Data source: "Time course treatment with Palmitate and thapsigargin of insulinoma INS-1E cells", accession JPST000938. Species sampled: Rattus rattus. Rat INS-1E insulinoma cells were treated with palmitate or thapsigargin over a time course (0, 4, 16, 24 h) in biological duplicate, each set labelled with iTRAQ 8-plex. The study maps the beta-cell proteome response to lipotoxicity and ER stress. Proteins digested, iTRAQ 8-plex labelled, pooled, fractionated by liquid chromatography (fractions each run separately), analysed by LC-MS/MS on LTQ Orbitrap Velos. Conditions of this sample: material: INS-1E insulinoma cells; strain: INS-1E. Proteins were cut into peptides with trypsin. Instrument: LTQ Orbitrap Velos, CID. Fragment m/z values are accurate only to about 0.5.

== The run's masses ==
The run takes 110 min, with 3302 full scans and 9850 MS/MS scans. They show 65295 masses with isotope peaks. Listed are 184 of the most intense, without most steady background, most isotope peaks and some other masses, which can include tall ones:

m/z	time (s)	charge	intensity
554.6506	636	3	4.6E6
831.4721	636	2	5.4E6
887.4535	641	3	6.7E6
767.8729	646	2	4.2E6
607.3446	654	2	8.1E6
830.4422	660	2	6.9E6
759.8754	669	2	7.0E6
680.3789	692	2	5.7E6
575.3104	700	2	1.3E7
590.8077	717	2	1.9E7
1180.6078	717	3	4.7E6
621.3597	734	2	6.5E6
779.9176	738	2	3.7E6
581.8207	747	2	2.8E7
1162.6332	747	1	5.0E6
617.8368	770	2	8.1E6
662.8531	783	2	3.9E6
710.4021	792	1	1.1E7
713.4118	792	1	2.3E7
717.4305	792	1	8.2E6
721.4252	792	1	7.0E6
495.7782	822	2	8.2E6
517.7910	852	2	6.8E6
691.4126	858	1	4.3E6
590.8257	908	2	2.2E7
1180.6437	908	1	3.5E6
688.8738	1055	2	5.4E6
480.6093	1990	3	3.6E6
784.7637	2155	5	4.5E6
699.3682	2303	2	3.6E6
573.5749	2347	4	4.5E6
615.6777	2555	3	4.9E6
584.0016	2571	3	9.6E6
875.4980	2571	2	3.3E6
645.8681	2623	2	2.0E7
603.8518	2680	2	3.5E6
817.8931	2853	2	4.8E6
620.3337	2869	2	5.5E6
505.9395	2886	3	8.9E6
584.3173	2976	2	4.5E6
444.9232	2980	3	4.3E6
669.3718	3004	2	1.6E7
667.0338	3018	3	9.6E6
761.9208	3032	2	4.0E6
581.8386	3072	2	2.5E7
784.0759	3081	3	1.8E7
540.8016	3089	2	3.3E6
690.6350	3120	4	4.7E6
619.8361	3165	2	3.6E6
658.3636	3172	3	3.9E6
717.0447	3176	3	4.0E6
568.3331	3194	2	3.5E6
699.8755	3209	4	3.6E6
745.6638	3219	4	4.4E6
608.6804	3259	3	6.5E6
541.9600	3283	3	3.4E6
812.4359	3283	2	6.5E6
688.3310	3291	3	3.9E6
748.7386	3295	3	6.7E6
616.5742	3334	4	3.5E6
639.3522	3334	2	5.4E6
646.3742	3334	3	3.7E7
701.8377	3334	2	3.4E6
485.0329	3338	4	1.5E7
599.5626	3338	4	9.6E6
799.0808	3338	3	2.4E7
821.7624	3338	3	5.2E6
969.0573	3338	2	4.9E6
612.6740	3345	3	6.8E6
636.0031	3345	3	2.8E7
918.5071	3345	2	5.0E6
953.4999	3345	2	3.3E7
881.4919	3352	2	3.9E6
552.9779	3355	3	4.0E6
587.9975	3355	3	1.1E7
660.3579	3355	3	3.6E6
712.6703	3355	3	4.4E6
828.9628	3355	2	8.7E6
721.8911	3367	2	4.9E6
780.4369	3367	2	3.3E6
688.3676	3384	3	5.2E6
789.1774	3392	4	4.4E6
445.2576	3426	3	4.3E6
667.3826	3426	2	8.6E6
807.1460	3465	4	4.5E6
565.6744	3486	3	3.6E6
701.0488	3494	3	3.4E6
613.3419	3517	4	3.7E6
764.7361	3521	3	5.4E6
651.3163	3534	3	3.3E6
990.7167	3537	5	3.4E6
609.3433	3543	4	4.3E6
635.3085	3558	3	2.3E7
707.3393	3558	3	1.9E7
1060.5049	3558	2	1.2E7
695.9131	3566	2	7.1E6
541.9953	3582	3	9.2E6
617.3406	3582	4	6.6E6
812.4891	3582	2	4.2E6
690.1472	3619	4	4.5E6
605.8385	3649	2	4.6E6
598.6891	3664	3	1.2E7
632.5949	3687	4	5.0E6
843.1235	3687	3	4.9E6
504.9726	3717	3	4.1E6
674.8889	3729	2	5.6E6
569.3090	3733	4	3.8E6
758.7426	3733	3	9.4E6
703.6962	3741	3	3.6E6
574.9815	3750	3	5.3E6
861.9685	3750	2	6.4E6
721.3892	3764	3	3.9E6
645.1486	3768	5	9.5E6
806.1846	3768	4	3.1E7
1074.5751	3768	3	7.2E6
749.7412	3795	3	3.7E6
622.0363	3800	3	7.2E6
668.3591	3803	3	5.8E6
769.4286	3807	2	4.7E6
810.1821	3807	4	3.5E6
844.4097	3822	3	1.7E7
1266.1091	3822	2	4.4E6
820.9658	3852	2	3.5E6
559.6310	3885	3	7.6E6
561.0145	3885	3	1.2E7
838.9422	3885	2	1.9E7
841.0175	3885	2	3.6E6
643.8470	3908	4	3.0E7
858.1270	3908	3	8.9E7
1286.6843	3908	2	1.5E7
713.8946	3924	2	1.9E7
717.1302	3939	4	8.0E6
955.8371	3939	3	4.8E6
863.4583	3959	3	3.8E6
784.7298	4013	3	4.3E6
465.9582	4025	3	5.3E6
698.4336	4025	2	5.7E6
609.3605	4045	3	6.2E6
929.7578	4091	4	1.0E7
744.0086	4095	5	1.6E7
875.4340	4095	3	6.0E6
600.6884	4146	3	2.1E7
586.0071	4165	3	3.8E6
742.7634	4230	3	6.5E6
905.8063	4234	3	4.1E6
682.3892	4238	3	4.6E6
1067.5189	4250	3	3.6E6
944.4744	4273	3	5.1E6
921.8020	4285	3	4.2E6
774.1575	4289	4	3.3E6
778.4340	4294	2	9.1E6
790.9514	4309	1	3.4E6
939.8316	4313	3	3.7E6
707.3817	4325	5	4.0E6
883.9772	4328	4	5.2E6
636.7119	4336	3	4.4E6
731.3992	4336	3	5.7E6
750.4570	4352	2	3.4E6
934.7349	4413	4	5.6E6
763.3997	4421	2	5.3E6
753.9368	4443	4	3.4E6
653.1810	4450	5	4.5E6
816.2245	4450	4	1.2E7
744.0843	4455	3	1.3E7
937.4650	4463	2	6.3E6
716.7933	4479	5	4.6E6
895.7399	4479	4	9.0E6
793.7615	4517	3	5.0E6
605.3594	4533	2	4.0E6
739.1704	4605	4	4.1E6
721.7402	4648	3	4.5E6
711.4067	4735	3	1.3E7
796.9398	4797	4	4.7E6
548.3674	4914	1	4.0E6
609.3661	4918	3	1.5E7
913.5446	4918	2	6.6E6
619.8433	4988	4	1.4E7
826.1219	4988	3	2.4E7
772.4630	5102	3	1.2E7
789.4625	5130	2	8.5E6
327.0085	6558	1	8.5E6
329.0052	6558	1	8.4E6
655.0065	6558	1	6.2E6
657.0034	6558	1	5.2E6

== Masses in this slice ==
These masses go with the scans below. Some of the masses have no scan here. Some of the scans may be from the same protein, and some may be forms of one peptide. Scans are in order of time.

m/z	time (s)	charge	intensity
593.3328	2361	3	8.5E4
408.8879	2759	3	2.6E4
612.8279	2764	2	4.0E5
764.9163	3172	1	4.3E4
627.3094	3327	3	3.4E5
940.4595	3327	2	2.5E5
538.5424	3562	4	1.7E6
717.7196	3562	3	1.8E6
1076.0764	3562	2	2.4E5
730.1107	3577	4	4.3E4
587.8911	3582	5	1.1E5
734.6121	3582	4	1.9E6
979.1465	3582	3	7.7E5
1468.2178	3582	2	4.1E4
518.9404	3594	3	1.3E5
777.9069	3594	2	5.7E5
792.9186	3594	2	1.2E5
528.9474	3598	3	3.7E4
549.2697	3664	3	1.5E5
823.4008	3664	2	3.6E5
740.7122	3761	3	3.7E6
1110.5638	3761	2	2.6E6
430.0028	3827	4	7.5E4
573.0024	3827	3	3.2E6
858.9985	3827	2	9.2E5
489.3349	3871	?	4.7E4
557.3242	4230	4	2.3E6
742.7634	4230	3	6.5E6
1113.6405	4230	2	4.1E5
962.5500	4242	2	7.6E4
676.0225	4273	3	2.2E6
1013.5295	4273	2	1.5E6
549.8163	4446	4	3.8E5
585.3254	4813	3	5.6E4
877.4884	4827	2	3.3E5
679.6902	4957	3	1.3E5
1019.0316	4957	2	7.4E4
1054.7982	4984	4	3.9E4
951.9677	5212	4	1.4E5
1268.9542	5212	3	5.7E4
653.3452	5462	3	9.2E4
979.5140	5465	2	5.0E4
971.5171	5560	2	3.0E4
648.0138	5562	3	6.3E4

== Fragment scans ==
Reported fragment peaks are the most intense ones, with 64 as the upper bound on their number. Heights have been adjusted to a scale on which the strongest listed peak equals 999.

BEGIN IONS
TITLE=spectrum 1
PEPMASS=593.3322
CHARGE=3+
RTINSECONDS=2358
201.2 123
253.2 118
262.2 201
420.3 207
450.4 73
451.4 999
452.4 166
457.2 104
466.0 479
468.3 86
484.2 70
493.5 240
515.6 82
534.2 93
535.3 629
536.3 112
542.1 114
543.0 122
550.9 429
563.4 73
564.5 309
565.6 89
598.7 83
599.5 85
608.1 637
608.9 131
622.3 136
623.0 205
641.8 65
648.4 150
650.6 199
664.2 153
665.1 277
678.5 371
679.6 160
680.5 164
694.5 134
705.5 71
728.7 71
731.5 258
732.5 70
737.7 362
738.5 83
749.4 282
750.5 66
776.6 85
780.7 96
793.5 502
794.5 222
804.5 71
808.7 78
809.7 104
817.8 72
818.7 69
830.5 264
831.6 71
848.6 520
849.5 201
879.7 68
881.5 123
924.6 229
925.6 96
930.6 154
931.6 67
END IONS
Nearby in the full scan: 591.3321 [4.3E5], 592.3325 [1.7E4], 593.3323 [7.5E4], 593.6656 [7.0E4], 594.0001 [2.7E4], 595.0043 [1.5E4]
What each peak is:
451.4,y1
564.5,y2
678.5,y3
793.5,y4
930.6,y5
466.0,y5++
515.6,y6++
420.3,b1
535.3,b2
648.4,b3
749.4,b4
848.6,b5
493.5,b6++
550.9,b7++
608.1,b8++
731.5,b4-H2O
830.5,b5-H2O
452.4,y1 M+1
536.3,b2 M+1
565.6,y2 M+1
679.6,y3 M+1
732.5,b4-H2O M+1
750.5,b4 M+1
794.5,y4 M+1
831.6,b5-H2O M+1
849.5,b5 M+1
931.6,y5 M+1
Sequence: (itraq8)-DDITVHDNIK(itraq8) - high
From: Mannosidase, endo-alpha-like (Maneal, F1M1G2, Rattus norvegicus)

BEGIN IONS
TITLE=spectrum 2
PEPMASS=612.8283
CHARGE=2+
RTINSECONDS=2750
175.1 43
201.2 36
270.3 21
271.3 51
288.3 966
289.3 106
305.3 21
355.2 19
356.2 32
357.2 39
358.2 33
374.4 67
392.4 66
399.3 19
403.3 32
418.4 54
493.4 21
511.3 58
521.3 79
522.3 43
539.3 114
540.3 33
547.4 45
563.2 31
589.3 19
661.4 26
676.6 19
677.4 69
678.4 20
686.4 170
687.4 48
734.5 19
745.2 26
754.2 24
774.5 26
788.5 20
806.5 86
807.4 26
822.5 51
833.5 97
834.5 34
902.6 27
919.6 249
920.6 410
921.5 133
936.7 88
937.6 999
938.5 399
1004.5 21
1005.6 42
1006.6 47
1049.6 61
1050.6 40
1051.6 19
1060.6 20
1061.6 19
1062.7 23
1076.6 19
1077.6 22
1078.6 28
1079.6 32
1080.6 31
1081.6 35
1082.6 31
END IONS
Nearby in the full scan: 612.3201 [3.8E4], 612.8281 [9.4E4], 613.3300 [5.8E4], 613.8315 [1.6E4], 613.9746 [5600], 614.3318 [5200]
What each peak is:
175.1,y1
288.3,y2
403.3,y3
686.4,y6
833.5,y7
392.4,b1
539.3,b2
822.5,b5
937.6,b6
1050.6,b7
270.3,y2-H2O
271.3,y2-NH3
521.3,b2-H2O
919.6,b6-H2O
511.3,a2
540.3,b2 M+1
687.4,y6 M+1
834.5,y7 M+1
938.5,b6 M+1
1051.6,b7 M+1
Sequence: (itraq8)-SFPGEDIR - high
From: Sirtuin 3 (Sirt3, A0A8I5XWT5, Rattus norvegicus)

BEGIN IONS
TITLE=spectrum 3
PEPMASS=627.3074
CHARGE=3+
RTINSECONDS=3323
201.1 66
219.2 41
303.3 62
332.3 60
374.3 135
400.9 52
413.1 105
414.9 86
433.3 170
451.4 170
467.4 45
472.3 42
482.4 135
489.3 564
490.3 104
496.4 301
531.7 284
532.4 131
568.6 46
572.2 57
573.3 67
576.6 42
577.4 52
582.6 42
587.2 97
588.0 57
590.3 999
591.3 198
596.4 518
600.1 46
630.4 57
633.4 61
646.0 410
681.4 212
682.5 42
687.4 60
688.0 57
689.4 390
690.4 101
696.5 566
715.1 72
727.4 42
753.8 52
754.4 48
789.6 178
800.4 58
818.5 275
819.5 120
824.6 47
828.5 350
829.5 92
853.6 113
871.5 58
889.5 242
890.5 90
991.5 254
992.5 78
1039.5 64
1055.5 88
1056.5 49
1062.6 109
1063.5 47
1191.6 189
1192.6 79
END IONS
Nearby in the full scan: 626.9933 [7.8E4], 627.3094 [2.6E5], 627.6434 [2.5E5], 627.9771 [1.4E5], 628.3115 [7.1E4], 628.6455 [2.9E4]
What each peak is:
303.3,y2
374.3,y3
489.3,y4
590.3,y5
689.4,y6
818.5,y7
889.5,y8
433.3,b1
681.4,b3
828.5,b4
414.9,b4++
991.5,b5
496.4,b5++
1062.6,b6
531.7,b6++
1191.6,b7
596.4,b7++
646.0,b8++
696.5,b9++
753.8,b10++
789.6,b11++
853.6,b12++
472.3,y4-NH3
573.3,y5-NH3
587.2,b7-H2O++
687.4,b9-H2O++
490.3,y4 M+1
591.3,y5 M+1
682.5,b3 M+1
690.4,y6 M+1
819.5,y7 M+1
829.5,b4 M+1
890.5,y8 M+1
992.5,b5 M+1
1063.5,b6 M+1
1192.6,b7 M+1
Sequence: (itraq8)-QTM(ox)FYAEVTDAQR - high
From: Uridine diphosphate glucose pyrophosphatase NUDT14 (Nudt14, D4A1D4, Rattus norvegicus)

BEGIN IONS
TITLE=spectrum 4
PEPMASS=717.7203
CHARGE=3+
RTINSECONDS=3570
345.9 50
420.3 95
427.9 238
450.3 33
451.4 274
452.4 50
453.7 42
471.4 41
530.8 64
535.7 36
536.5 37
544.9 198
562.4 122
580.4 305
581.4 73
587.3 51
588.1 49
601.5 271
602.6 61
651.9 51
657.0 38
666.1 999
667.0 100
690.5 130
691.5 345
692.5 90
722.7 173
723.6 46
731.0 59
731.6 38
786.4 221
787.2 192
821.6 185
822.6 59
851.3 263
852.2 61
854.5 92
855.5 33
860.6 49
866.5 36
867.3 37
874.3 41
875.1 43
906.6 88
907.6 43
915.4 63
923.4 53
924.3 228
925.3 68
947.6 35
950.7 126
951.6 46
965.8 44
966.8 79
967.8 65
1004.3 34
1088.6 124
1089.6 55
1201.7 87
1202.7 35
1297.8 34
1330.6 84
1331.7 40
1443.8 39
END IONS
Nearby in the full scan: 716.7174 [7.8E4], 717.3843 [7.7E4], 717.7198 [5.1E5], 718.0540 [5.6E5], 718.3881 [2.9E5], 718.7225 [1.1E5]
What each peak is:
451.4,y1
580.4,y2
821.6,y4
950.7,y5
1297.8,y8
866.5,y11++
420.3,b1
854.5,b4
427.9,b4++
471.4,b5++
1088.6,b6
544.9,b6++
1201.7,b7
601.5,b7++
1330.6,b8
666.1,b8++
1443.8,b9
722.7,b9++
786.4,b10++
851.3,b11++
562.4,y2-H2O
690.5,y3-H2O
691.5,y3-NH3
657.0,b8-H2O++
452.4,y1 M+1
581.4,y2 M+1
692.5,y3-NH3 M+1
822.6,y4 M+1
855.5,b4 M+1
951.6,y5 M+1
1089.6,b6 M+1
1202.7,b7 M+1
1331.7,b8 M+1
Sequence: (itraq8)-DRYDSFIELQEK(itraq8) - high
From: Phenylalanine--tRNA ligase beta subunit (Farsb, Q68FT7, Rattus norvegicus)

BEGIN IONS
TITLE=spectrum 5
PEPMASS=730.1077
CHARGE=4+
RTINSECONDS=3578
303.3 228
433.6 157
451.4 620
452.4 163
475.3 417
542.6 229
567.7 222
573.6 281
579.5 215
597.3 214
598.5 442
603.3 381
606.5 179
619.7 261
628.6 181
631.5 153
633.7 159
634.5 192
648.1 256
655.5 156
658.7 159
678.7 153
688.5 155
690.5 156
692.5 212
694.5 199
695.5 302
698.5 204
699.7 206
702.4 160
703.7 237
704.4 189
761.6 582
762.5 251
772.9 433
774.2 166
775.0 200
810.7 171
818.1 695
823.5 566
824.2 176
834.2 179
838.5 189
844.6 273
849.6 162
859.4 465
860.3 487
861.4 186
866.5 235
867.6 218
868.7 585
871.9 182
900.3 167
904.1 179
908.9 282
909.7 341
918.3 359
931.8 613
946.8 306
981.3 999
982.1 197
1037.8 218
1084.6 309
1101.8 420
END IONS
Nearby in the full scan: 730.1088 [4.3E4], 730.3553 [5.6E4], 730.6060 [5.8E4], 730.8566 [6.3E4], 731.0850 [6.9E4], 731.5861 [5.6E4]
What each peak is:
451.4,y1
598.5,y2
695.5,y3
866.5,y5
542.6,y7++
648.1,b8++
704.4,b9++
761.6,b10++
818.1,b11++
868.7,b12++
918.3,b13++
946.8,b14++
452.4,y1 M+1
Sequence: (itraq8)-DRVPDSC(cam)C(cam)INITVGC(cam)GND(-h2o)FK(itraq8) - medium or (itraq8)-DRVPDSC(cam)C(cam)INIT(-h2o)VGC(cam)GNDFK(itraq8) - very low
From: CD63 antigen (Cd63, P28648, Rattus norvegicus)

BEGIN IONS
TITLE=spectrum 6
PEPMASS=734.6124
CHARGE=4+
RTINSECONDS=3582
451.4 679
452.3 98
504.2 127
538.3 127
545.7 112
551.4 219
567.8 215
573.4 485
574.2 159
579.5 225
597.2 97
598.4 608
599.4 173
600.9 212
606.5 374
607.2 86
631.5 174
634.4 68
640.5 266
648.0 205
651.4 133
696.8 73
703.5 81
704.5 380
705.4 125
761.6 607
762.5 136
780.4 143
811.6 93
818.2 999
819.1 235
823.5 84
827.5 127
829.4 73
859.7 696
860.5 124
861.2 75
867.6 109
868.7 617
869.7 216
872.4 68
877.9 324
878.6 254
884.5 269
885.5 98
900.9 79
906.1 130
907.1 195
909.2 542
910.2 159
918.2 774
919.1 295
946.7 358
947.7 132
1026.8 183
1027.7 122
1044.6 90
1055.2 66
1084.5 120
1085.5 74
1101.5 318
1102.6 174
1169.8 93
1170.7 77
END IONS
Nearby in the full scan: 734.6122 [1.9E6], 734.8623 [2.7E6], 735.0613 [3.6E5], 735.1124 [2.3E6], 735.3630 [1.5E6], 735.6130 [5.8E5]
What each peak is:
451.4,y1
598.4,y2
827.5,y4
884.5,y5
1044.6,y6
1101.5,y7
551.4,y7++
600.9,y8++
651.4,y9++
567.8,b7++
648.0,b8++
704.5,b9++
761.6,b10++
818.2,b11++
868.7,b12++
918.2,b13++
946.7,b14++
1026.8,b15++
1055.2,b16++
1169.8,b18++
867.6,y5-NH3
1084.5,y7-NH3
909.2,b13-H2O++
452.3,y1 M+1
599.4,y2 M+1
885.5,y5 M+1
1085.5,y7-NH3 M+1
1102.6,y7 M+1
Sequence: (itraq8)-DRVPDSC(cam)C(cam)INITVGC(cam)GNDFK(itraq8) - high
From: CD63 antigen (Cd63, P28648, Rattus norvegicus)

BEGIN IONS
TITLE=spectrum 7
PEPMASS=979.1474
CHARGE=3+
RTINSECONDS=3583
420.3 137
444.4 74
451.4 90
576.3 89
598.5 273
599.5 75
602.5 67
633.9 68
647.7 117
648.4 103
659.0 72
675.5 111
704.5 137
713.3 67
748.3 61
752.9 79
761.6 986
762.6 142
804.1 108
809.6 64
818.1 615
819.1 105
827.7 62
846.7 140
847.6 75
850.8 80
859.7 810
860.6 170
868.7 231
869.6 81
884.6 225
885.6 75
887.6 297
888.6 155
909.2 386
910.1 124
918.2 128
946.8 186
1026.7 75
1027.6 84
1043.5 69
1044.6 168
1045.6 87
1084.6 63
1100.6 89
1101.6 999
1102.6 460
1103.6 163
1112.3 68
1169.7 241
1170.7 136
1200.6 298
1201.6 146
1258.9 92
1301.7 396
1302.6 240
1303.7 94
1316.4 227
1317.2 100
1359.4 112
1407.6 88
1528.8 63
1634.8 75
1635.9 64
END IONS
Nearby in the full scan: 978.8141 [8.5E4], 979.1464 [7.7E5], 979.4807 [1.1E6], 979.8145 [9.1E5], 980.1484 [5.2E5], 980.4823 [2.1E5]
The same neutral mass as scan 6, in a different charge state and at about the same time. Shared peaks include that scan's b14++, b18++, y1, y2, y4, y5, y6 and y7.
What each peak is:
451.4,y1
598.5,y2
713.3,y3
827.7,y4
884.6,y5
1044.6,y6
1101.6,y7
1200.6,y8
1301.7,y9
1528.8,y11
1258.9,y19++
420.3,b1
576.3,b2
675.5,b3
887.6,b5
444.4,b5++
1407.6,b9
704.5,b9++
761.6,b10++
1634.8,b11
818.1,b11++
868.7,b12++
918.2,b13++
946.8,b14++
1112.3,b17++
1169.7,b18++
1027.6,y6-NH3
1084.6,y7-NH3
859.7,b12-H2O++
909.2,b13-H2O++
599.5,y2 M+1
885.6,y5 M+1
888.6,b5 M+1
1045.6,y6 M+1
1102.6,y7 M+1
1201.6,y8 M+1
1302.6,y9 M+1
1635.9,b11 M+1
Sequence: (itraq8)-DRVPDSC(cam)C(cam)INITVGC(cam)GNDFK(itraq8) - high
From: CD63 antigen (Cd63, P28648, Rattus norvegicus)

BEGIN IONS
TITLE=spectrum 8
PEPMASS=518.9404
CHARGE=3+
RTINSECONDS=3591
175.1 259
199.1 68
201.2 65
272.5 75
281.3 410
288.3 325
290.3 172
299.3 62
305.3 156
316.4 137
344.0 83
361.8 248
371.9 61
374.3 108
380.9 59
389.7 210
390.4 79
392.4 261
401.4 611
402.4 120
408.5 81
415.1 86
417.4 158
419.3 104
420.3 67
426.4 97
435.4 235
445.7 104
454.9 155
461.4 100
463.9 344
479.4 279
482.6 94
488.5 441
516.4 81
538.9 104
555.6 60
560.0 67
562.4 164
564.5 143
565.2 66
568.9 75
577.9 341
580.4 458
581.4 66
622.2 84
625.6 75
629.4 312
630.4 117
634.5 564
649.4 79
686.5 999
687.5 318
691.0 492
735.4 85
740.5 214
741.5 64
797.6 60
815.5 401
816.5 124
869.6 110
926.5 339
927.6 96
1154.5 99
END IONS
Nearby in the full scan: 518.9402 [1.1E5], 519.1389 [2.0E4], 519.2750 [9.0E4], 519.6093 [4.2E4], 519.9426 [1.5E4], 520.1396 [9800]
What each peak is:
175.1,y1
288.3,y2
401.4,y3
201.2,y3++
516.4,y4
629.4,y5
686.5,y6
344.0,y6++
815.5,y7
408.5,y7++
488.5,y8++
538.9,y9++
392.4,b1
479.4,b2
580.4,b3
740.5,b4
869.6,b5
435.4,b5++
926.5,b6
463.9,b6++
1154.5,b8
577.9,b8++
634.5,b9++
691.0,b10++
797.6,y7-H2O
461.4,b2-H2O
562.4,b3-H2O
426.4,b5-H2O++
454.9,b6-H2O++
568.9,b8-H2O++
625.6,b9-H2O++
402.4,y3 M+1
581.4,b3 M+1
630.4,y5 M+1
687.5,y6 M+1
741.5,b4 M+1
816.5,y7 M+1
927.6,b6 M+1
Sequence: (itraq8)-SSTC(cam)EGLDLLR - high
From: Guanylyl cyclase C (Gucy2c, P23897, Rattus norvegicus)

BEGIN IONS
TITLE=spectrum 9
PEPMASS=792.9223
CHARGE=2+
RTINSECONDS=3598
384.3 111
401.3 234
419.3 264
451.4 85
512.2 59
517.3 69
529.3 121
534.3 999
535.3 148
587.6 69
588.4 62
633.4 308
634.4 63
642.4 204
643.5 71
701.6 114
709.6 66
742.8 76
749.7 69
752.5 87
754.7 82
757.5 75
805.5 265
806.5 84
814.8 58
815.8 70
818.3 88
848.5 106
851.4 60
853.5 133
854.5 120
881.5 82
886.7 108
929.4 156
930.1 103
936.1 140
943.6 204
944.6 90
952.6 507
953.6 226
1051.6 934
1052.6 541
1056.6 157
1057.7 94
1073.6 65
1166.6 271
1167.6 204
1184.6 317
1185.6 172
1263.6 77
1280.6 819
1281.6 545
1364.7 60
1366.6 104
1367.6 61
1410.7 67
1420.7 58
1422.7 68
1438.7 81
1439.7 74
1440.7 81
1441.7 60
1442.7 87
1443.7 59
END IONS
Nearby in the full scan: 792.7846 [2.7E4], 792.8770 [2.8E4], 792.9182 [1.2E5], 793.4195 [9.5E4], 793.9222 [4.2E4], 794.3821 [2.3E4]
What each peak is:
401.3,y3
529.3,y4
642.4,y5
805.5,y6
952.6,y7
1051.6,y8
1166.6,y9
419.3,b1
534.3,b2
633.4,b3
943.6,b5
1056.6,b6
1184.6,b7
1410.7,b9
384.3,y3-NH3
512.2,y4-NH3
517.3,b2-NH3
1263.6,b8-H2O
752.5,a4
535.3,b2 M+1
634.4,b3 M+1
643.5,y5 M+1
806.5,y6 M+1
944.6,b5 M+1
953.6,y7 M+1
1052.6,y8 M+1
1057.7,b6 M+1
1167.6,y9 M+1
1185.6,b7 M+1
Sequence: (itraq8)-NDVFYLQPER - fairly high
From: Zinc finger MYM-type containing 3 (Zmym3, A0A8I6A895, Rattus norvegicus)

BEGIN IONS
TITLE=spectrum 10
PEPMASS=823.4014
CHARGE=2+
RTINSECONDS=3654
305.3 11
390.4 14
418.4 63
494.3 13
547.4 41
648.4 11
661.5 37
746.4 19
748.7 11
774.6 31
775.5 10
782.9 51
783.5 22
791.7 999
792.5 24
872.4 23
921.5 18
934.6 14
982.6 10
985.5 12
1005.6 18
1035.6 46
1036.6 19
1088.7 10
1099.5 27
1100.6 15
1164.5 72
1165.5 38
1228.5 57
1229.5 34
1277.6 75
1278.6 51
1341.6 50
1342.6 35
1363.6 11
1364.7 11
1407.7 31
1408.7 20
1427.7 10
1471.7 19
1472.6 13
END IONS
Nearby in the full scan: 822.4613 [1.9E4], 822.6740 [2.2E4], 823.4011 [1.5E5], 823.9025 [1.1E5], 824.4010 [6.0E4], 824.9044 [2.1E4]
What each peak is:
494.3,y4
872.4,y7
1099.5,y9
1228.5,y10
418.4,b1
547.4,b2
661.5,b3
774.6,b4
934.6,b5
1005.6,b6
1471.7,b10
390.4,a1
775.5,b4 M+1
1100.6,y9 M+1
1229.5,y10 M+1
1472.6,b10 M+1
Sequence: (itraq8)-IENLC(cam)AM(ox)GFDR - fairly high
From: Ubiquitin-conjugating enzyme E2 K (Ube2k, A0A8I6A356, Rattus norvegicus)

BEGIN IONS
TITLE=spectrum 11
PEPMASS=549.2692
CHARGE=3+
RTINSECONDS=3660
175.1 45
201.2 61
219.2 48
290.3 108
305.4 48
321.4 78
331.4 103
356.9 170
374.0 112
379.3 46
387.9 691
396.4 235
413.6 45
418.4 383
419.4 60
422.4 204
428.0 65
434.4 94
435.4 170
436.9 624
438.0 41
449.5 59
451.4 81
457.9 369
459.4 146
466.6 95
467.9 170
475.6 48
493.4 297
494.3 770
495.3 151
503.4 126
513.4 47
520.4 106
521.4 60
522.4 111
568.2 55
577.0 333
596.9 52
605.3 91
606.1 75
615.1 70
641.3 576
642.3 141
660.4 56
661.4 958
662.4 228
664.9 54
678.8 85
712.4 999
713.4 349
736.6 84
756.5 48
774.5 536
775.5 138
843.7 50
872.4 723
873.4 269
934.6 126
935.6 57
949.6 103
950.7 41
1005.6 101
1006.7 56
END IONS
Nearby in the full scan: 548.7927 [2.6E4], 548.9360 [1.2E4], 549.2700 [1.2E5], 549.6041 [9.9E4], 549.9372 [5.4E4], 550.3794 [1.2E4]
The same neutral mass as scan 10, in a different charge state and at about the same time. Shared peaks include scan 10's b1, b3, b4, b5, b6, y4 and y7.
What each peak is:
175.1,y1
290.3,y2
219.2,y3++
494.3,y4
641.3,y5
321.4,y5++
712.4,y6
356.9,y6++
872.4,y7
436.9,y7++
493.4,y8++
615.1,y10++
418.4,b1
661.4,b3
331.4,b3++
774.5,b4
387.9,b4++
934.6,b5
467.9,b5++
1005.6,b6
503.4,b6++
577.0,b7++
605.3,b8++
678.8,b9++
736.6,b10++
756.5,b4-H2O
495.3,y4 M+1
642.3,y5 M+1
662.4,b3 M+1
713.4,y6 M+1
775.5,b4 M+1
873.4,y7 M+1
935.6,b5 M+1
1006.7,b6 M+1
Sequence: (itraq8)-IENLC(cam)AM(ox)GFDR - high
From: Ubiquitin-conjugating enzyme E2 K (Ube2k, A0A8I6A356, Rattus norvegicus)

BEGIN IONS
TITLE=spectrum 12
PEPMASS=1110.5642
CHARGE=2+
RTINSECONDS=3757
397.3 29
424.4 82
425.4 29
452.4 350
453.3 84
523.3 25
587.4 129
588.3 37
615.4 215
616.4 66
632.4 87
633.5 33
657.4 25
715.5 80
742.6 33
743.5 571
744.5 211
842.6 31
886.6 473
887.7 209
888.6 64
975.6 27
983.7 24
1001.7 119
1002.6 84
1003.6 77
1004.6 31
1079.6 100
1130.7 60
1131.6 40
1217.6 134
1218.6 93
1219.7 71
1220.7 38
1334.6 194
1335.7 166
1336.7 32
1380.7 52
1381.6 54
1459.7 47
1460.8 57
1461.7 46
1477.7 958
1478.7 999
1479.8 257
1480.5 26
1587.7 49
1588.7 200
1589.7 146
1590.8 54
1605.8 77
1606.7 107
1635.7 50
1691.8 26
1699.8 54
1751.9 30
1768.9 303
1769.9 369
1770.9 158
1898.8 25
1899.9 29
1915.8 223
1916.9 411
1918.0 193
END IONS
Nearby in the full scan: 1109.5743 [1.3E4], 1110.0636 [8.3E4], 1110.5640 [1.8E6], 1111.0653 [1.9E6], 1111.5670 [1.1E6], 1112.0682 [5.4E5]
What each peak is:
657.4,y5
886.6,y7
1001.7,y8
1130.7,y9
1217.6,y10
1380.7,y11
1477.7,y12
1605.8,y13
1768.9,y14
452.4,b1
615.4,b2
743.5,b3
1219.7,b7
1334.6,b8
1691.8,b11
983.7,y8-H2O
1459.7,y12-H2O
1460.8,y12-NH3
1587.7,y13-H2O
1588.7,y13-NH3
1751.9,y14-NH3
1915.8,b13-NH3
424.4,a1
587.4,a2
715.5,a3
975.6,a5
453.3,b1 M+1
616.4,b2 M+1
744.5,b3 M+1
887.7,y7 M+1
1002.6,y8 M+1
1131.6,y9 M+1
1218.6,y10 M+1
1220.7,b7 M+1
1335.7,b8 M+1
1381.6,y11 M+1
1461.7,y12-NH3 M+1
1478.7,y12 M+1
1589.7,y13-NH3 M+1
1769.9,y14 M+1
Sequence: (itraq8)-FYQPYSEDTQQQIIR - high
From: Adaptor related protein complex 3 subunit sigma 1 (Ap3s1, G3V9Y9, Rattus norvegicus)

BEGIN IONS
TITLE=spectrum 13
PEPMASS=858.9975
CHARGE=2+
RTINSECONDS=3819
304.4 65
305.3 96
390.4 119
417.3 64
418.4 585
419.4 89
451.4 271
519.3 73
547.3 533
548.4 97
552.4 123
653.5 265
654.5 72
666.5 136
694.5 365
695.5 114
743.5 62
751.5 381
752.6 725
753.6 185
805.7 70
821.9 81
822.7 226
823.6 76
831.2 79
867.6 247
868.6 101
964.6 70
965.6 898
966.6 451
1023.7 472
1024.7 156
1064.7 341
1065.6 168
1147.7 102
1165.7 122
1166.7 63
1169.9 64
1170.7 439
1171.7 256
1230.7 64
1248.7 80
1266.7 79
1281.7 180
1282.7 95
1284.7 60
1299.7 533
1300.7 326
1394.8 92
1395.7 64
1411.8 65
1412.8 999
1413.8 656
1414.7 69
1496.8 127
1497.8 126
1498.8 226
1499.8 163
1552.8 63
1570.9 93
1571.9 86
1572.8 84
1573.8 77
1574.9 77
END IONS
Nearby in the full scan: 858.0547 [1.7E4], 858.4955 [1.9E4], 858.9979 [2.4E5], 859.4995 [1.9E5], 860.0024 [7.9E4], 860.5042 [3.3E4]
What each peak is:
451.4,y1
552.4,y2
653.5,y3
752.6,y4
867.6,y5
966.6,y6
1023.7,y7
1170.7,y8
1299.7,y9
418.4,b1
547.3,b2
694.5,b3
751.5,b4
965.6,b6
1064.7,b7
1165.7,b8
1266.7,b9
1281.7,y9-H2O
1147.7,b8-H2O
1248.7,b9-H2O
390.4,a1
519.3,a2
666.5,a3
419.4,b1 M+1
548.4,b2 M+1
654.5,y3 M+1
695.5,b3 M+1
753.6,y4 M+1
868.6,y5 M+1
1024.7,y7 M+1
1065.6,b7 M+1
1166.7,b8 M+1
1171.7,y8 M+1
1300.7,y9 M+1
Sequence: (itraq8)-IEFGVDVTTK(itraq8) - high
From: Bifunctional phosphoribosylaminoimidazole carboxylase/phosphoribosylaminoimidazole succinocarboxamide synthetase (Paics, P51583, Rattus norvegicus)

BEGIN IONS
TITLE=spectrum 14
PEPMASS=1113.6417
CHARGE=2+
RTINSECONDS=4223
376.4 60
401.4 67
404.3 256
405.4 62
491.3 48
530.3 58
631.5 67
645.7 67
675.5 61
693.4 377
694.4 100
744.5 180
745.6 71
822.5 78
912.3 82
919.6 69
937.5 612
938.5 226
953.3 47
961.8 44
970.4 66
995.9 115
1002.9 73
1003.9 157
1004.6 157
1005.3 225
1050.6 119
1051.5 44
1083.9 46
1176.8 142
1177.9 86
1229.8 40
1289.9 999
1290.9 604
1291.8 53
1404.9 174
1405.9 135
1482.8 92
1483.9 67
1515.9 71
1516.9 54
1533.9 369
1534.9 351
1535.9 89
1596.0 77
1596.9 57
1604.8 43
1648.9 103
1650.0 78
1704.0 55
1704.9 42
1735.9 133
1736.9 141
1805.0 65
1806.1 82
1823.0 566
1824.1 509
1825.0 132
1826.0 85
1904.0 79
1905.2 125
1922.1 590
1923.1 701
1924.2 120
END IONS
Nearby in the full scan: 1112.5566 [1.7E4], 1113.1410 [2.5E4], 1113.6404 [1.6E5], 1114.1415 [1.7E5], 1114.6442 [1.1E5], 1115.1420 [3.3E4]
What each peak is:
401.4,y3
530.3,y4
631.5,y5
744.5,y6
1176.8,y7
1289.9,y8
645.7,y8++
1404.9,y9
1533.9,y10
1648.9,y11
1735.9,y12
1823.0,y13
912.3,y13++
404.3,b1
491.3,b2
693.4,b4
822.5,b5
937.5,b6
1050.6,b7
1482.8,b8
1596.0,b9
1515.9,y10-H2O
1805.0,y13-H2O
675.5,b4-H2O
919.6,b6-H2O
1922.1,b12-NH3
376.4,a1
405.4,b1 M+1
694.4,b4 M+1
745.6,y6 M+1
938.5,b6 M+1
1051.5,b7 M+1
1177.9,y7 M+1
1290.9,y8 M+1
1405.9,y9 M+1
1483.9,b8 M+1
1534.9,y10 M+1
1596.9,b9 M+1
1650.0,y11 M+1
1736.9,y12 M+1
1824.1,y13 M+1
1923.1,b12-NH3 M+1
Sequence: (itraq8)-VSSDEDLK(itraq8)LTELLR - high
From: Sorting nexin-5 (Snx5, B1H267, Rattus norvegicus)

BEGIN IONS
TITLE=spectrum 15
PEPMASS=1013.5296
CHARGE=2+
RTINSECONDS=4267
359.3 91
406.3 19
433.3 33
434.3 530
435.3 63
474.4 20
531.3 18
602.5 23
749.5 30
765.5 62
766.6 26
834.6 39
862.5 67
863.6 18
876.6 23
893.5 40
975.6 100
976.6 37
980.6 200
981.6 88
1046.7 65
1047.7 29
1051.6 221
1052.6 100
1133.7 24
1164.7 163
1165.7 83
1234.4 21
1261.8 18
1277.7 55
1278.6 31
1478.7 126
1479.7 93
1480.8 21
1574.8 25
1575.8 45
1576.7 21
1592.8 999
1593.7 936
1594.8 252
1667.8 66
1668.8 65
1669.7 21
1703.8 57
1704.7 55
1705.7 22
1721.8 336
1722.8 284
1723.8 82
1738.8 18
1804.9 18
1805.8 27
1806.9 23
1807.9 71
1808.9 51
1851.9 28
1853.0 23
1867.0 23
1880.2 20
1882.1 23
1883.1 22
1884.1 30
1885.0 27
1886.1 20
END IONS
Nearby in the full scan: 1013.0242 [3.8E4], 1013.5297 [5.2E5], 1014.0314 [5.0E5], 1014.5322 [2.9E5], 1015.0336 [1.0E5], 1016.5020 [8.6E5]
What each peak is:
359.3,y3
474.4,y4
602.5,y5
765.5,y6
893.5,y7
980.6,y8
1051.6,y9
1164.7,y10
1277.7,y11
1592.8,y13
434.3,b1
749.5,b3
862.5,b4
975.6,b5
1046.7,b6
1133.7,b7
1261.8,b8
1667.8,b11
1851.9,b13
876.6,y7-NH3
1478.7,y12-NH3
1574.8,y13-H2O
1575.8,y13-NH3
1721.8,b12-NH3
406.3,a1
834.6,a4
435.3,b1 M+1
766.6,y6 M+1
863.6,b4 M+1
976.6,b5 M+1
981.6,y8 M+1
1047.7,b6 M+1
1052.6,y9 M+1
1165.7,y10 M+1
1278.6,y11 M+1
1479.7,y12-NH3 M+1
1576.7,y13-NH3 M+1
1593.7,y13 M+1
1668.8,b11 M+1
1722.8,b12-NH3 M+1
1853.0,b13 M+1
Sequence: (itraq8)-EPW(diox)LLASQYQDAIR - fairly high
From: Glucosidase II alpha subunit (Ganab, D3ZAN3, Rattus norvegicus)

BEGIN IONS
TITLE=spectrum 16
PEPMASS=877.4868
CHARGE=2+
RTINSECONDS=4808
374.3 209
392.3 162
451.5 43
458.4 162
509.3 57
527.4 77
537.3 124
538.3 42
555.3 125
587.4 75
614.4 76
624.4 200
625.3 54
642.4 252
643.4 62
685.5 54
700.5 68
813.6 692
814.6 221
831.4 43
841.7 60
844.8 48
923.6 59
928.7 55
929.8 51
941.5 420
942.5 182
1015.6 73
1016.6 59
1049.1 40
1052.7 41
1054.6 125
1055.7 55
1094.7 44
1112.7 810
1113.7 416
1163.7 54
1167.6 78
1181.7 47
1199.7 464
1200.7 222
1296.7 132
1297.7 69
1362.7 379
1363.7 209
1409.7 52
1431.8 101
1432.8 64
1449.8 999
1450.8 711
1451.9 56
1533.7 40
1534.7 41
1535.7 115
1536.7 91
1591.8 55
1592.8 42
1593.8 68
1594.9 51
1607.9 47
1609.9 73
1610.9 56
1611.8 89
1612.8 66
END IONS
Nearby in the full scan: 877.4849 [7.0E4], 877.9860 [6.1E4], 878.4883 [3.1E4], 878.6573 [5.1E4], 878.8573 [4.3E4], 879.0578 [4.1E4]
What each peak is:
458.4,y4
587.4,y5
700.5,y6
813.6,y7
928.7,y8
1015.6,y9
1112.7,y10
1199.7,y11
1362.7,y12
392.3,b1
555.3,b2
642.4,b3
941.5,b6
1054.6,b7
1167.6,b8
1296.7,b9
1409.7,b10
1094.7,y10-H2O
1181.7,y11-H2O
537.3,b2-H2O
624.4,b3-H2O
923.6,b6-H2O
527.4,a2
614.4,a3
625.3,b3-H2O M+1
643.4,b3 M+1
814.6,y7 M+1
942.5,b6 M+1
1016.6,y9 M+1
1055.7,b7 M+1
1113.7,y10 M+1
1200.7,y11 M+1
1297.7,b9 M+1
1363.7,y12 M+1
Sequence: (itraq8)-SYSPSDLIELVAR - high
From: Elongator complex protein 3 (Elp3, D4ACM1, Rattus norvegicus)

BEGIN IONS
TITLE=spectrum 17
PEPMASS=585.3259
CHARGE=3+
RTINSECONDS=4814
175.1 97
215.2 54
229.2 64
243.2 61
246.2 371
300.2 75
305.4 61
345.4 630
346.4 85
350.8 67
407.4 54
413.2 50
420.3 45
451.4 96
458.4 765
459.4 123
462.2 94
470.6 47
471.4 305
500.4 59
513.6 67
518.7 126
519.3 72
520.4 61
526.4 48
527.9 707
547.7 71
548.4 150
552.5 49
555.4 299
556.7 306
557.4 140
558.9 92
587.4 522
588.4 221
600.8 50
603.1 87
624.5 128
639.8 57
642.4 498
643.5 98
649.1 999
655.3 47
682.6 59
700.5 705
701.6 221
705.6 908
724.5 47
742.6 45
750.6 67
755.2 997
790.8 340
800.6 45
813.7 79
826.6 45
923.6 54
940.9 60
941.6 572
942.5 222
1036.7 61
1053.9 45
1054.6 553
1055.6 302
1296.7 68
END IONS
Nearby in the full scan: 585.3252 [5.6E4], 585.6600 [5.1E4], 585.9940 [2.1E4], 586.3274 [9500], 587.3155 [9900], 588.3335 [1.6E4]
The same neutral mass as scan 16, at another charge and at about the same time. Recurring here: scan 16's b3, b6, b7, b9, y4, y5, y6 and y7.
What each peak is:
175.1,y1
246.2,y2
345.4,y3
458.4,y4
587.4,y5
700.5,y6
350.8,y6++
813.7,y7
407.4,y7++
556.7,y10++
555.4,b2
642.4,b3
826.6,b5
941.6,b6
471.4,b6++
1054.6,b7
527.9,b7++
1296.7,b9
649.1,b9++
705.6,b10++
755.2,b11++
790.8,b12++
229.2,y2-NH3
624.5,b3-H2O
923.6,b6-H2O
462.2,b6-H2O++
1036.7,b7-H2O
459.4,y4 M+1
588.4,y5 M+1
643.5,b3 M+1
701.6,y6 M+1
942.5,b6 M+1
1055.6,b7 M+1
Sequence: (itraq8)-SYSPSDLIELVAR - high
From: Elongator complex protein 3 (Elp3, D4ACM1, Rattus norvegicus)

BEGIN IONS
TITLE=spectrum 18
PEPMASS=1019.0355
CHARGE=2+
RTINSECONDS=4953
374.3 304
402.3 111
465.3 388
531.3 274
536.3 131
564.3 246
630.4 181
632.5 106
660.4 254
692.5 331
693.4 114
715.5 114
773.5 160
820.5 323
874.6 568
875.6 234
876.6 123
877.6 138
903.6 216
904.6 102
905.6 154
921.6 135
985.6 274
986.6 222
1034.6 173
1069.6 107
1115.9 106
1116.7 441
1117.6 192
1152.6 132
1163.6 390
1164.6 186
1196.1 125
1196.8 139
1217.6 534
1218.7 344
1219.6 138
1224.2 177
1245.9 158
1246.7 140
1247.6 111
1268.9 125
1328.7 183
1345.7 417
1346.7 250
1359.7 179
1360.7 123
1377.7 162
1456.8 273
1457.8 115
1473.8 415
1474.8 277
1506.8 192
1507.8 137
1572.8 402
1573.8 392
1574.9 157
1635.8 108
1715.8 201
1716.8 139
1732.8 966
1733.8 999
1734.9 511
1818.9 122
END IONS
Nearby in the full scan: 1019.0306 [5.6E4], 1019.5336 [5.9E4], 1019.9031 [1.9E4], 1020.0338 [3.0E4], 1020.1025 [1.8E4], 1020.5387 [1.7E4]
What each peak is:
402.3,y3
531.3,y4
660.4,y5
773.5,y6
874.6,y7
1116.7,y9
1217.6,y10
1345.7,y11
1473.8,y12
1572.8,y13
465.3,b1
564.3,b2
692.5,b3
820.5,b4
921.6,b5
1034.6,b6
1163.6,b7
1377.7,b9
1506.8,b10
1635.8,b11
985.6,y8-H2O
1328.7,y11-NH3
1456.8,y12-NH3
903.6,b5-H2O
1359.7,b9-H2O
536.3,a2
693.4,b3 M+1
875.6,y7 M+1
1117.6,y9 M+1
1164.6,b7 M+1
1218.7,y10 M+1
1346.7,y11 M+1
1457.8,y12-NH3 M+1
1474.8,y12 M+1
1507.8,b10 M+1
1573.8,y13 M+1
Sequence: (itraq8)-C(cam)VQQTIETIEENIR - high
From: Endoplasmic reticulum aminopeptidase 1 (Erap1, Q9JJ22, Rattus norvegicus)

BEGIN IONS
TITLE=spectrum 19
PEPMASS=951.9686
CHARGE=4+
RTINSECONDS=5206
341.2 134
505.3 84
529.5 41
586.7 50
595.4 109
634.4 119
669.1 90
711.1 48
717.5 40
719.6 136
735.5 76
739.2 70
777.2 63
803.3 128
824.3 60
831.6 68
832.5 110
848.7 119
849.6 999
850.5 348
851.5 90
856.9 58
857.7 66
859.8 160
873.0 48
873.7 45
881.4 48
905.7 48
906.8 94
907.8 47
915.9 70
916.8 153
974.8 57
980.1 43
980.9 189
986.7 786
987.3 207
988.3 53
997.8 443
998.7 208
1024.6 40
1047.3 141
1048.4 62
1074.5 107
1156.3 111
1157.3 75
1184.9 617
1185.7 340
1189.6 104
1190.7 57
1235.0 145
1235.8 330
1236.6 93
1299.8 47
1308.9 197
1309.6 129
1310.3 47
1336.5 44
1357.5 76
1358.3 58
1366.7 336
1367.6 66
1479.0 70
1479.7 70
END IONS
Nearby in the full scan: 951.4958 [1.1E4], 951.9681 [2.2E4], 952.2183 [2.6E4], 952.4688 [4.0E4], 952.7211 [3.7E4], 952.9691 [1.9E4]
What each peak is:
803.3,y13++
859.8,y14++
915.9,y15++
997.8,y16++
1047.3,y17++
1184.9,y19++
1235.0,y20++
1308.9,y21++
873.0,y21+++
1479.0,y24++
505.3,b2
634.4,b3
735.5,b4
849.6,b5
1074.5,b7
1189.6,b8
595.4,b8++
1336.5,b9
669.1,b9++
719.6,b10++
717.5,b4-H2O
832.5,b5-NH3
1156.3,y18++ or b17-H2O++
850.5,b5 M+1
1190.7,b8 M+1
Sequence: (itraq8)-TVETNPQDFTGW(diox)VYLLQYVEQENHLM(ox)AAR - medium or (itraq8)-TVETNPQDFTGW(diox)VYLLQYVEQENH(ox)LMAAR - very low
From: Pre-mRNA-processing factor 39 (Prpf39, D4A5S9, Rattus norvegicus)

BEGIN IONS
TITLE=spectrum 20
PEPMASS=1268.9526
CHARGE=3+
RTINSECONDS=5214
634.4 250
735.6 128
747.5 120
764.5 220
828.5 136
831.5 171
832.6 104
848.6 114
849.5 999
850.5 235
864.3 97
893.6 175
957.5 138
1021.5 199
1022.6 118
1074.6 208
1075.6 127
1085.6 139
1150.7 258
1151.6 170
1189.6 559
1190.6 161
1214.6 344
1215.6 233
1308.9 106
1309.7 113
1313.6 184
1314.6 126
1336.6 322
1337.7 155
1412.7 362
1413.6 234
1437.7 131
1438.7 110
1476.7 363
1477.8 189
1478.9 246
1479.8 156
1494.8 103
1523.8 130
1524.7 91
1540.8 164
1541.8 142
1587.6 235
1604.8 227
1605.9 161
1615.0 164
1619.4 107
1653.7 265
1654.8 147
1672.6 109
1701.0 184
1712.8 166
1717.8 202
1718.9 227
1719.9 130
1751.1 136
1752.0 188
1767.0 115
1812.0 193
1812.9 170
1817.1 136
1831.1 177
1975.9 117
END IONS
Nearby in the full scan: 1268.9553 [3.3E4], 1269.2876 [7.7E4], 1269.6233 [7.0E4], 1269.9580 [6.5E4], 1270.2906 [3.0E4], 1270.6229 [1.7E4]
What each peak is:
828.5,y7
957.5,y8
1085.6,y9
1214.6,y10
1313.6,y11
1476.7,y12
1604.8,y13
1717.8,y14
1831.1,y15
1308.9,y21++
1478.9,y24++
634.4,b3
849.5,b5
1074.6,b7
1189.6,b8
1336.6,b9
1437.7,b10
1494.8,b11
1712.8,b12
1812.0,b13
1615.0,b24++
831.5,b5-H2O
832.6,b5-H2O M+1
850.5,b5 M+1
1075.6,b7 M+1
1190.6,b8 M+1
1215.6,y10 M+1
1314.6,y11 M+1
1337.7,b9 M+1
1438.7,b10 M+1
1477.8,y12 M+1
1605.9,y13 M+1
1718.9,y14 M+1
1812.9,b13 M+1
Sequence: (itraq8)-TVETNPQDFTGW(diox)VYLLQYVEQENHLM(ox)AAR - fairly high
From: Pre-mRNA-processing factor 39 (Prpf39, D4A5S9, Rattus norvegicus)

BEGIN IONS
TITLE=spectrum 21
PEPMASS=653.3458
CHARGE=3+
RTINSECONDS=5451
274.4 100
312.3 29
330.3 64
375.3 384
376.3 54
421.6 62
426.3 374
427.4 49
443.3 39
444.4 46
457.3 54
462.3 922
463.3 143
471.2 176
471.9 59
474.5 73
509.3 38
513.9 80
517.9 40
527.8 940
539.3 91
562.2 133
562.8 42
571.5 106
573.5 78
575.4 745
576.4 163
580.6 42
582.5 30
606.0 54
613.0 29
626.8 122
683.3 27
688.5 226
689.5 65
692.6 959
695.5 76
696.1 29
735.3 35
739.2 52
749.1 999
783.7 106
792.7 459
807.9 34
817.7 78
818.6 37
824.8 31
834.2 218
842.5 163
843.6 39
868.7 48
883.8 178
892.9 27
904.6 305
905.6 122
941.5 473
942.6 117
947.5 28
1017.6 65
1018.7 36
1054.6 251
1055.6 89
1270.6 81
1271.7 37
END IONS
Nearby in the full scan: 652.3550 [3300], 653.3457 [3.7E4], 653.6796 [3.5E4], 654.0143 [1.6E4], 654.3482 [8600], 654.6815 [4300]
What each peak is:
274.4,y2
375.3,y3
462.3,y4
575.4,y5
688.5,y6
817.7,y7
904.6,y8
1017.6,y9
509.3,y9++
842.5,b4
941.5,b5
1054.6,b6
527.8,b6++
571.5,b7++
1270.6,b8
692.6,b9++
749.1,b10++
792.7,b11++
783.7,b11-H2O++
834.2,b12-H2O++
883.8,b13-H2O++
376.3,y3 M+1
463.3,y4 M+1
576.4,y5 M+1
689.5,y6 M+1
818.6,y7 M+1
843.6,b4 M+1
905.6,y8 M+1
942.6,b5 M+1
1018.7,y9 M+1
1055.6,b6 M+1
1271.7,b8 M+1
Sequence: (itraq8)-C(cam)VDM(diox)VISELISTVR - fairly high
From: Isoform 5 of Dynamin-1 (Dnm1, P21575-5, Rattus norvegicus)

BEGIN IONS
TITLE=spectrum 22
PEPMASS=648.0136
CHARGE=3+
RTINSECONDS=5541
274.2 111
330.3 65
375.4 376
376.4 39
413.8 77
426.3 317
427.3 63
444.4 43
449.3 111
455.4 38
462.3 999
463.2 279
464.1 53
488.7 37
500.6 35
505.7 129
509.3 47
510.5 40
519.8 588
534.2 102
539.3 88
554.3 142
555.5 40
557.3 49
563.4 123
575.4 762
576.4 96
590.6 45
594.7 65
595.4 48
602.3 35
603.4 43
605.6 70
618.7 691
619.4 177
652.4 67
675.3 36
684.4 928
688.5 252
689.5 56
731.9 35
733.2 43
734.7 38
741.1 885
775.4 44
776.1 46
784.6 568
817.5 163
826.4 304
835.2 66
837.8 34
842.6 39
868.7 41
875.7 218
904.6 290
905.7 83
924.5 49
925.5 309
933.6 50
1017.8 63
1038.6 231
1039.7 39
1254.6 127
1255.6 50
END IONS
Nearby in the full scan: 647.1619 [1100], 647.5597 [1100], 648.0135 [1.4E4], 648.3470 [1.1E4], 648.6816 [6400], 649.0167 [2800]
Compared with scan 21, the neutral mass is about 16.00 Da lighter. Recurring here: that scan's y3, y4, y5, y6, y7, y8, y9 and y9++. Moved by the same mass, divided by the ion's charge: scan 21's b4 to 826.4, b5 to 925.5, b6 to 1038.6, b6++ to 519.8, b7++ to 563.4.
What each peak is:
274.2,y2
375.4,y3
462.3,y4
575.4,y5
688.5,y6
817.5,y7
904.6,y8
1017.8,y9
509.3,y9++
826.4,b4
925.5,b5
1038.6,b6
519.8,b6++
563.4,b7++
1254.6,b8
684.4,b9++
741.1,b10++
784.6,b11++
554.3,b7-H2O++
618.7,b8-H2O++
731.9,b10-H2O++
775.4,b11-H2O++
875.7,b13-H2O++
376.4,y3 M+1
463.2,y4 M+1
576.4,y5 M+1
689.5,y6 M+1
905.7,y8 M+1
1039.7,b6 M+1
1255.6,b8 M+1
Sequence: (itraq8)-C(cam)VDM(ox)VISELISTVR - high
From: Isoform 5 of Dynamin-1 (Dnm1, P21575-5, Rattus norvegicus)

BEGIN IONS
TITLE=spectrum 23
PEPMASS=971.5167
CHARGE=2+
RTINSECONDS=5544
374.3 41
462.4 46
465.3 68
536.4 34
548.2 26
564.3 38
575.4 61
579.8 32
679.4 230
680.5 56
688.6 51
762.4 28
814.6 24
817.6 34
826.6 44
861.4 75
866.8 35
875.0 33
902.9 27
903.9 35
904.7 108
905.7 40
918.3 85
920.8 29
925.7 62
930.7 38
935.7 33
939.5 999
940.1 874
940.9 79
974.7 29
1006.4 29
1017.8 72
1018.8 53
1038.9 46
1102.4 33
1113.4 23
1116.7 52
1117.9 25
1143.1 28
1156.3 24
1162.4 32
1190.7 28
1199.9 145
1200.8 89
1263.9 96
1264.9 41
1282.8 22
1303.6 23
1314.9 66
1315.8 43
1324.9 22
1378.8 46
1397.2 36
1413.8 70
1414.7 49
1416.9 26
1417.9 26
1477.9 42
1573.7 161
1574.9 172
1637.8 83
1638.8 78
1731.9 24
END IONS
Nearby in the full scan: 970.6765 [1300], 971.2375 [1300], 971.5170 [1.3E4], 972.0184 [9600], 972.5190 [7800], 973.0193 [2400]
The same neutral mass as scan 22, at another charge and at about the same time. Recurring here: scan 22's b4, b5, y4, y5, y6, y7, y8 and y9.
What each peak is:
462.4,y4
575.4,y5
688.6,y6
817.6,y7
904.7,y8
1017.8,y9
1116.7,y10
1263.9,y11
1378.8,y12
1477.9,y13
465.3,b1
564.3,b2
679.4,b3
826.6,b4
925.7,b5
536.4,a2
680.5,b3 M+1
905.7,y8 M+1
1018.8,y9 M+1
1117.9,y10 M+1
1264.9,y11 M+1
Sequence: (itraq8)-C(cam)VDM(ox)VISELISTVR - high
From: Isoform 5 of Dynamin-1 (Dnm1, P21575-5, Rattus norvegicus)

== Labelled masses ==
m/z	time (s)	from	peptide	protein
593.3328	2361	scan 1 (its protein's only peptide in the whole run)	(itraq8)-DDITVHDNIK(itraq8)	Maneal (rests on one peptide)
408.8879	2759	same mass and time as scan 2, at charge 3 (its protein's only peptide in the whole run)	(itraq8)-SFPGEDIR	Sirt3 (rests on one peptide)
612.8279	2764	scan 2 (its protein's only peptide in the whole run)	(itraq8)-SFPGEDIR	Sirt3 (rests on one peptide)
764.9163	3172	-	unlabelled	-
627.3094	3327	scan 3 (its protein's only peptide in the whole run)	(itraq8)-QTM(ox)FYAEVTDAQR	Nudt14 (rests on one peptide)
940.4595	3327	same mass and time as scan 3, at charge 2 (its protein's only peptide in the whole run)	(itraq8)-QTM(ox)FYAEVTDAQR	Nudt14 (rests on one peptide)
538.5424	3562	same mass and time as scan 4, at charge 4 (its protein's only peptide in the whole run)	(itraq8)-DRYDSFIELQEK(itraq8)	Farsb (rests on one peptide)
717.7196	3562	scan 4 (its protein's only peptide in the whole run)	(itraq8)-DRYDSFIELQEK(itraq8)	Farsb (rests on one peptide)
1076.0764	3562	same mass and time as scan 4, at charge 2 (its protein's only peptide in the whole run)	(itraq8)-DRYDSFIELQEK(itraq8)	Farsb (rests on one peptide)
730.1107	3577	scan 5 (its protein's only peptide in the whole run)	(itraq8)-DRVPDSC(cam)C(cam)INITVGC(cam)GND(-h2o)FK(itraq8) (site uncertain)	Cd63 (rests on one peptide)
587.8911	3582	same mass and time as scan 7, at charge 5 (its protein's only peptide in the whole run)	(itraq8)-DRVPDSC(cam)C(cam)INITVGC(cam)GNDFK(itraq8)	Cd63 (rests on one peptide)
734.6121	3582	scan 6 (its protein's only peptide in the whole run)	(itraq8)-DRVPDSC(cam)C(cam)INITVGC(cam)GNDFK(itraq8)	Cd63 (rests on one peptide)
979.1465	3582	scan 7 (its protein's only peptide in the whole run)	(itraq8)-DRVPDSC(cam)C(cam)INITVGC(cam)GNDFK(itraq8)	Cd63 (rests on one peptide)
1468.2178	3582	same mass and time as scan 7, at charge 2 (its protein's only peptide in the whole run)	(itraq8)-DRVPDSC(cam)C(cam)INITVGC(cam)GNDFK(itraq8)	Cd63 (rests on one peptide)
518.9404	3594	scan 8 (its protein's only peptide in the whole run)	(itraq8)-SSTC(cam)EGLDLLR	Gucy2c (rests on one peptide)
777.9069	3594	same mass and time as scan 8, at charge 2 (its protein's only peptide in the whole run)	(itraq8)-SSTC(cam)EGLDLLR	Gucy2c (rests on one peptide)
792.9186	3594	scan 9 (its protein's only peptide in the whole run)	(itraq8)-NDVFYLQPER	Zmym3 (rests on one peptide)
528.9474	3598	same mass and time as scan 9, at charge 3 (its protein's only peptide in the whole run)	(itraq8)-NDVFYLQPER	Zmym3 (rests on one peptide)
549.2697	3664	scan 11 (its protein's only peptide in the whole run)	(itraq8)-IENLC(cam)AM(ox)GFDR	Ube2k (rests on one peptide)
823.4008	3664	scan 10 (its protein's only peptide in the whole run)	(itraq8)-IENLC(cam)AM(ox)GFDR	Ube2k (rests on one peptide)
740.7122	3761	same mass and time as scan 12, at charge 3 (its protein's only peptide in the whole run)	(itraq8)-FYQPYSEDTQQQIIR	Ap3s1 (rests on one peptide)
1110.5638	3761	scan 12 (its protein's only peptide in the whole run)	(itraq8)-FYQPYSEDTQQQIIR	Ap3s1 (rests on one peptide)
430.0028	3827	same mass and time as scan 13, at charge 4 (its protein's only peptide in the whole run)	(itraq8)-IEFGVDVTTK(itraq8)	Paics (rests on one peptide)
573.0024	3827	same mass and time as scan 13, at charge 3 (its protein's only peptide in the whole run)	(itraq8)-IEFGVDVTTK(itraq8)	Paics (rests on one peptide)
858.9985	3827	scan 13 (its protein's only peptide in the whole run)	(itraq8)-IEFGVDVTTK(itraq8)	Paics (rests on one peptide)
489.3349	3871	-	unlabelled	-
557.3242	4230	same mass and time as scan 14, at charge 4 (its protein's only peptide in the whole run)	(itraq8)-VSSDEDLK(itraq8)LTELLR	Snx5 (rests on one peptide)
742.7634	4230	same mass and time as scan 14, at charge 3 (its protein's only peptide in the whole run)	(itraq8)-VSSDEDLK(itraq8)LTELLR	Snx5 (rests on one peptide)
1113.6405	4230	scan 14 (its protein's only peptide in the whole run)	(itraq8)-VSSDEDLK(itraq8)LTELLR	Snx5 (rests on one peptide)
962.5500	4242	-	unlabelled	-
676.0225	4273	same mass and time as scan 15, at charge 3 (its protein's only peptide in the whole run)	(itraq8)-EPW(diox)LLASQYQDAIR	Ganab (rests on one peptide)
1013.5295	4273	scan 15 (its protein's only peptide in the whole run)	(itraq8)-EPW(diox)LLASQYQDAIR	Ganab (rests on one peptide)
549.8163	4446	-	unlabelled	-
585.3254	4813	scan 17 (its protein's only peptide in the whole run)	(itraq8)-SYSPSDLIELVAR	Elp3 (rests on one peptide)
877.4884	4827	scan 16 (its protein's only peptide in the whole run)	(itraq8)-SYSPSDLIELVAR	Elp3 (rests on one peptide)
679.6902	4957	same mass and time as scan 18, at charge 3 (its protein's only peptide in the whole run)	(itraq8)-C(cam)VQQTIETIEENIR	Erap1 (rests on one peptide)
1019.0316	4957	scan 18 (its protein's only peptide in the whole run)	(itraq8)-C(cam)VQQTIETIEENIR	Erap1 (rests on one peptide)
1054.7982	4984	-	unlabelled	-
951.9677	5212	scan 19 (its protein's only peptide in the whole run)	(itraq8)-TVETNPQDFTGW(diox)VYLLQYVEQENHLM(ox)AAR (site uncertain)	Prpf39 (rests on one peptide)
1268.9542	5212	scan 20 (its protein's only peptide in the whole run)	(itraq8)-TVETNPQDFTGW(diox)VYLLQYVEQENHLM(ox)AAR	Prpf39 (rests on one peptide)
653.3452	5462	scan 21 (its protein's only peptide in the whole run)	(itraq8)-C(cam)VDM(diox)VISELISTVR	Dnm1 (rests on one peptide)
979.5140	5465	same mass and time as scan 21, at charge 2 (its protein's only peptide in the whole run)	(itraq8)-C(cam)VDM(diox)VISELISTVR	Dnm1 (rests on one peptide)
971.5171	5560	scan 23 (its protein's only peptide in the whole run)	(itraq8)-C(cam)VDM(ox)VISELISTVR	Dnm1 (rests on one peptide)
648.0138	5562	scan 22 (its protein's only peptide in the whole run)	(itraq8)-C(cam)VDM(ox)VISELISTVR	Dnm1 (rests on one peptide)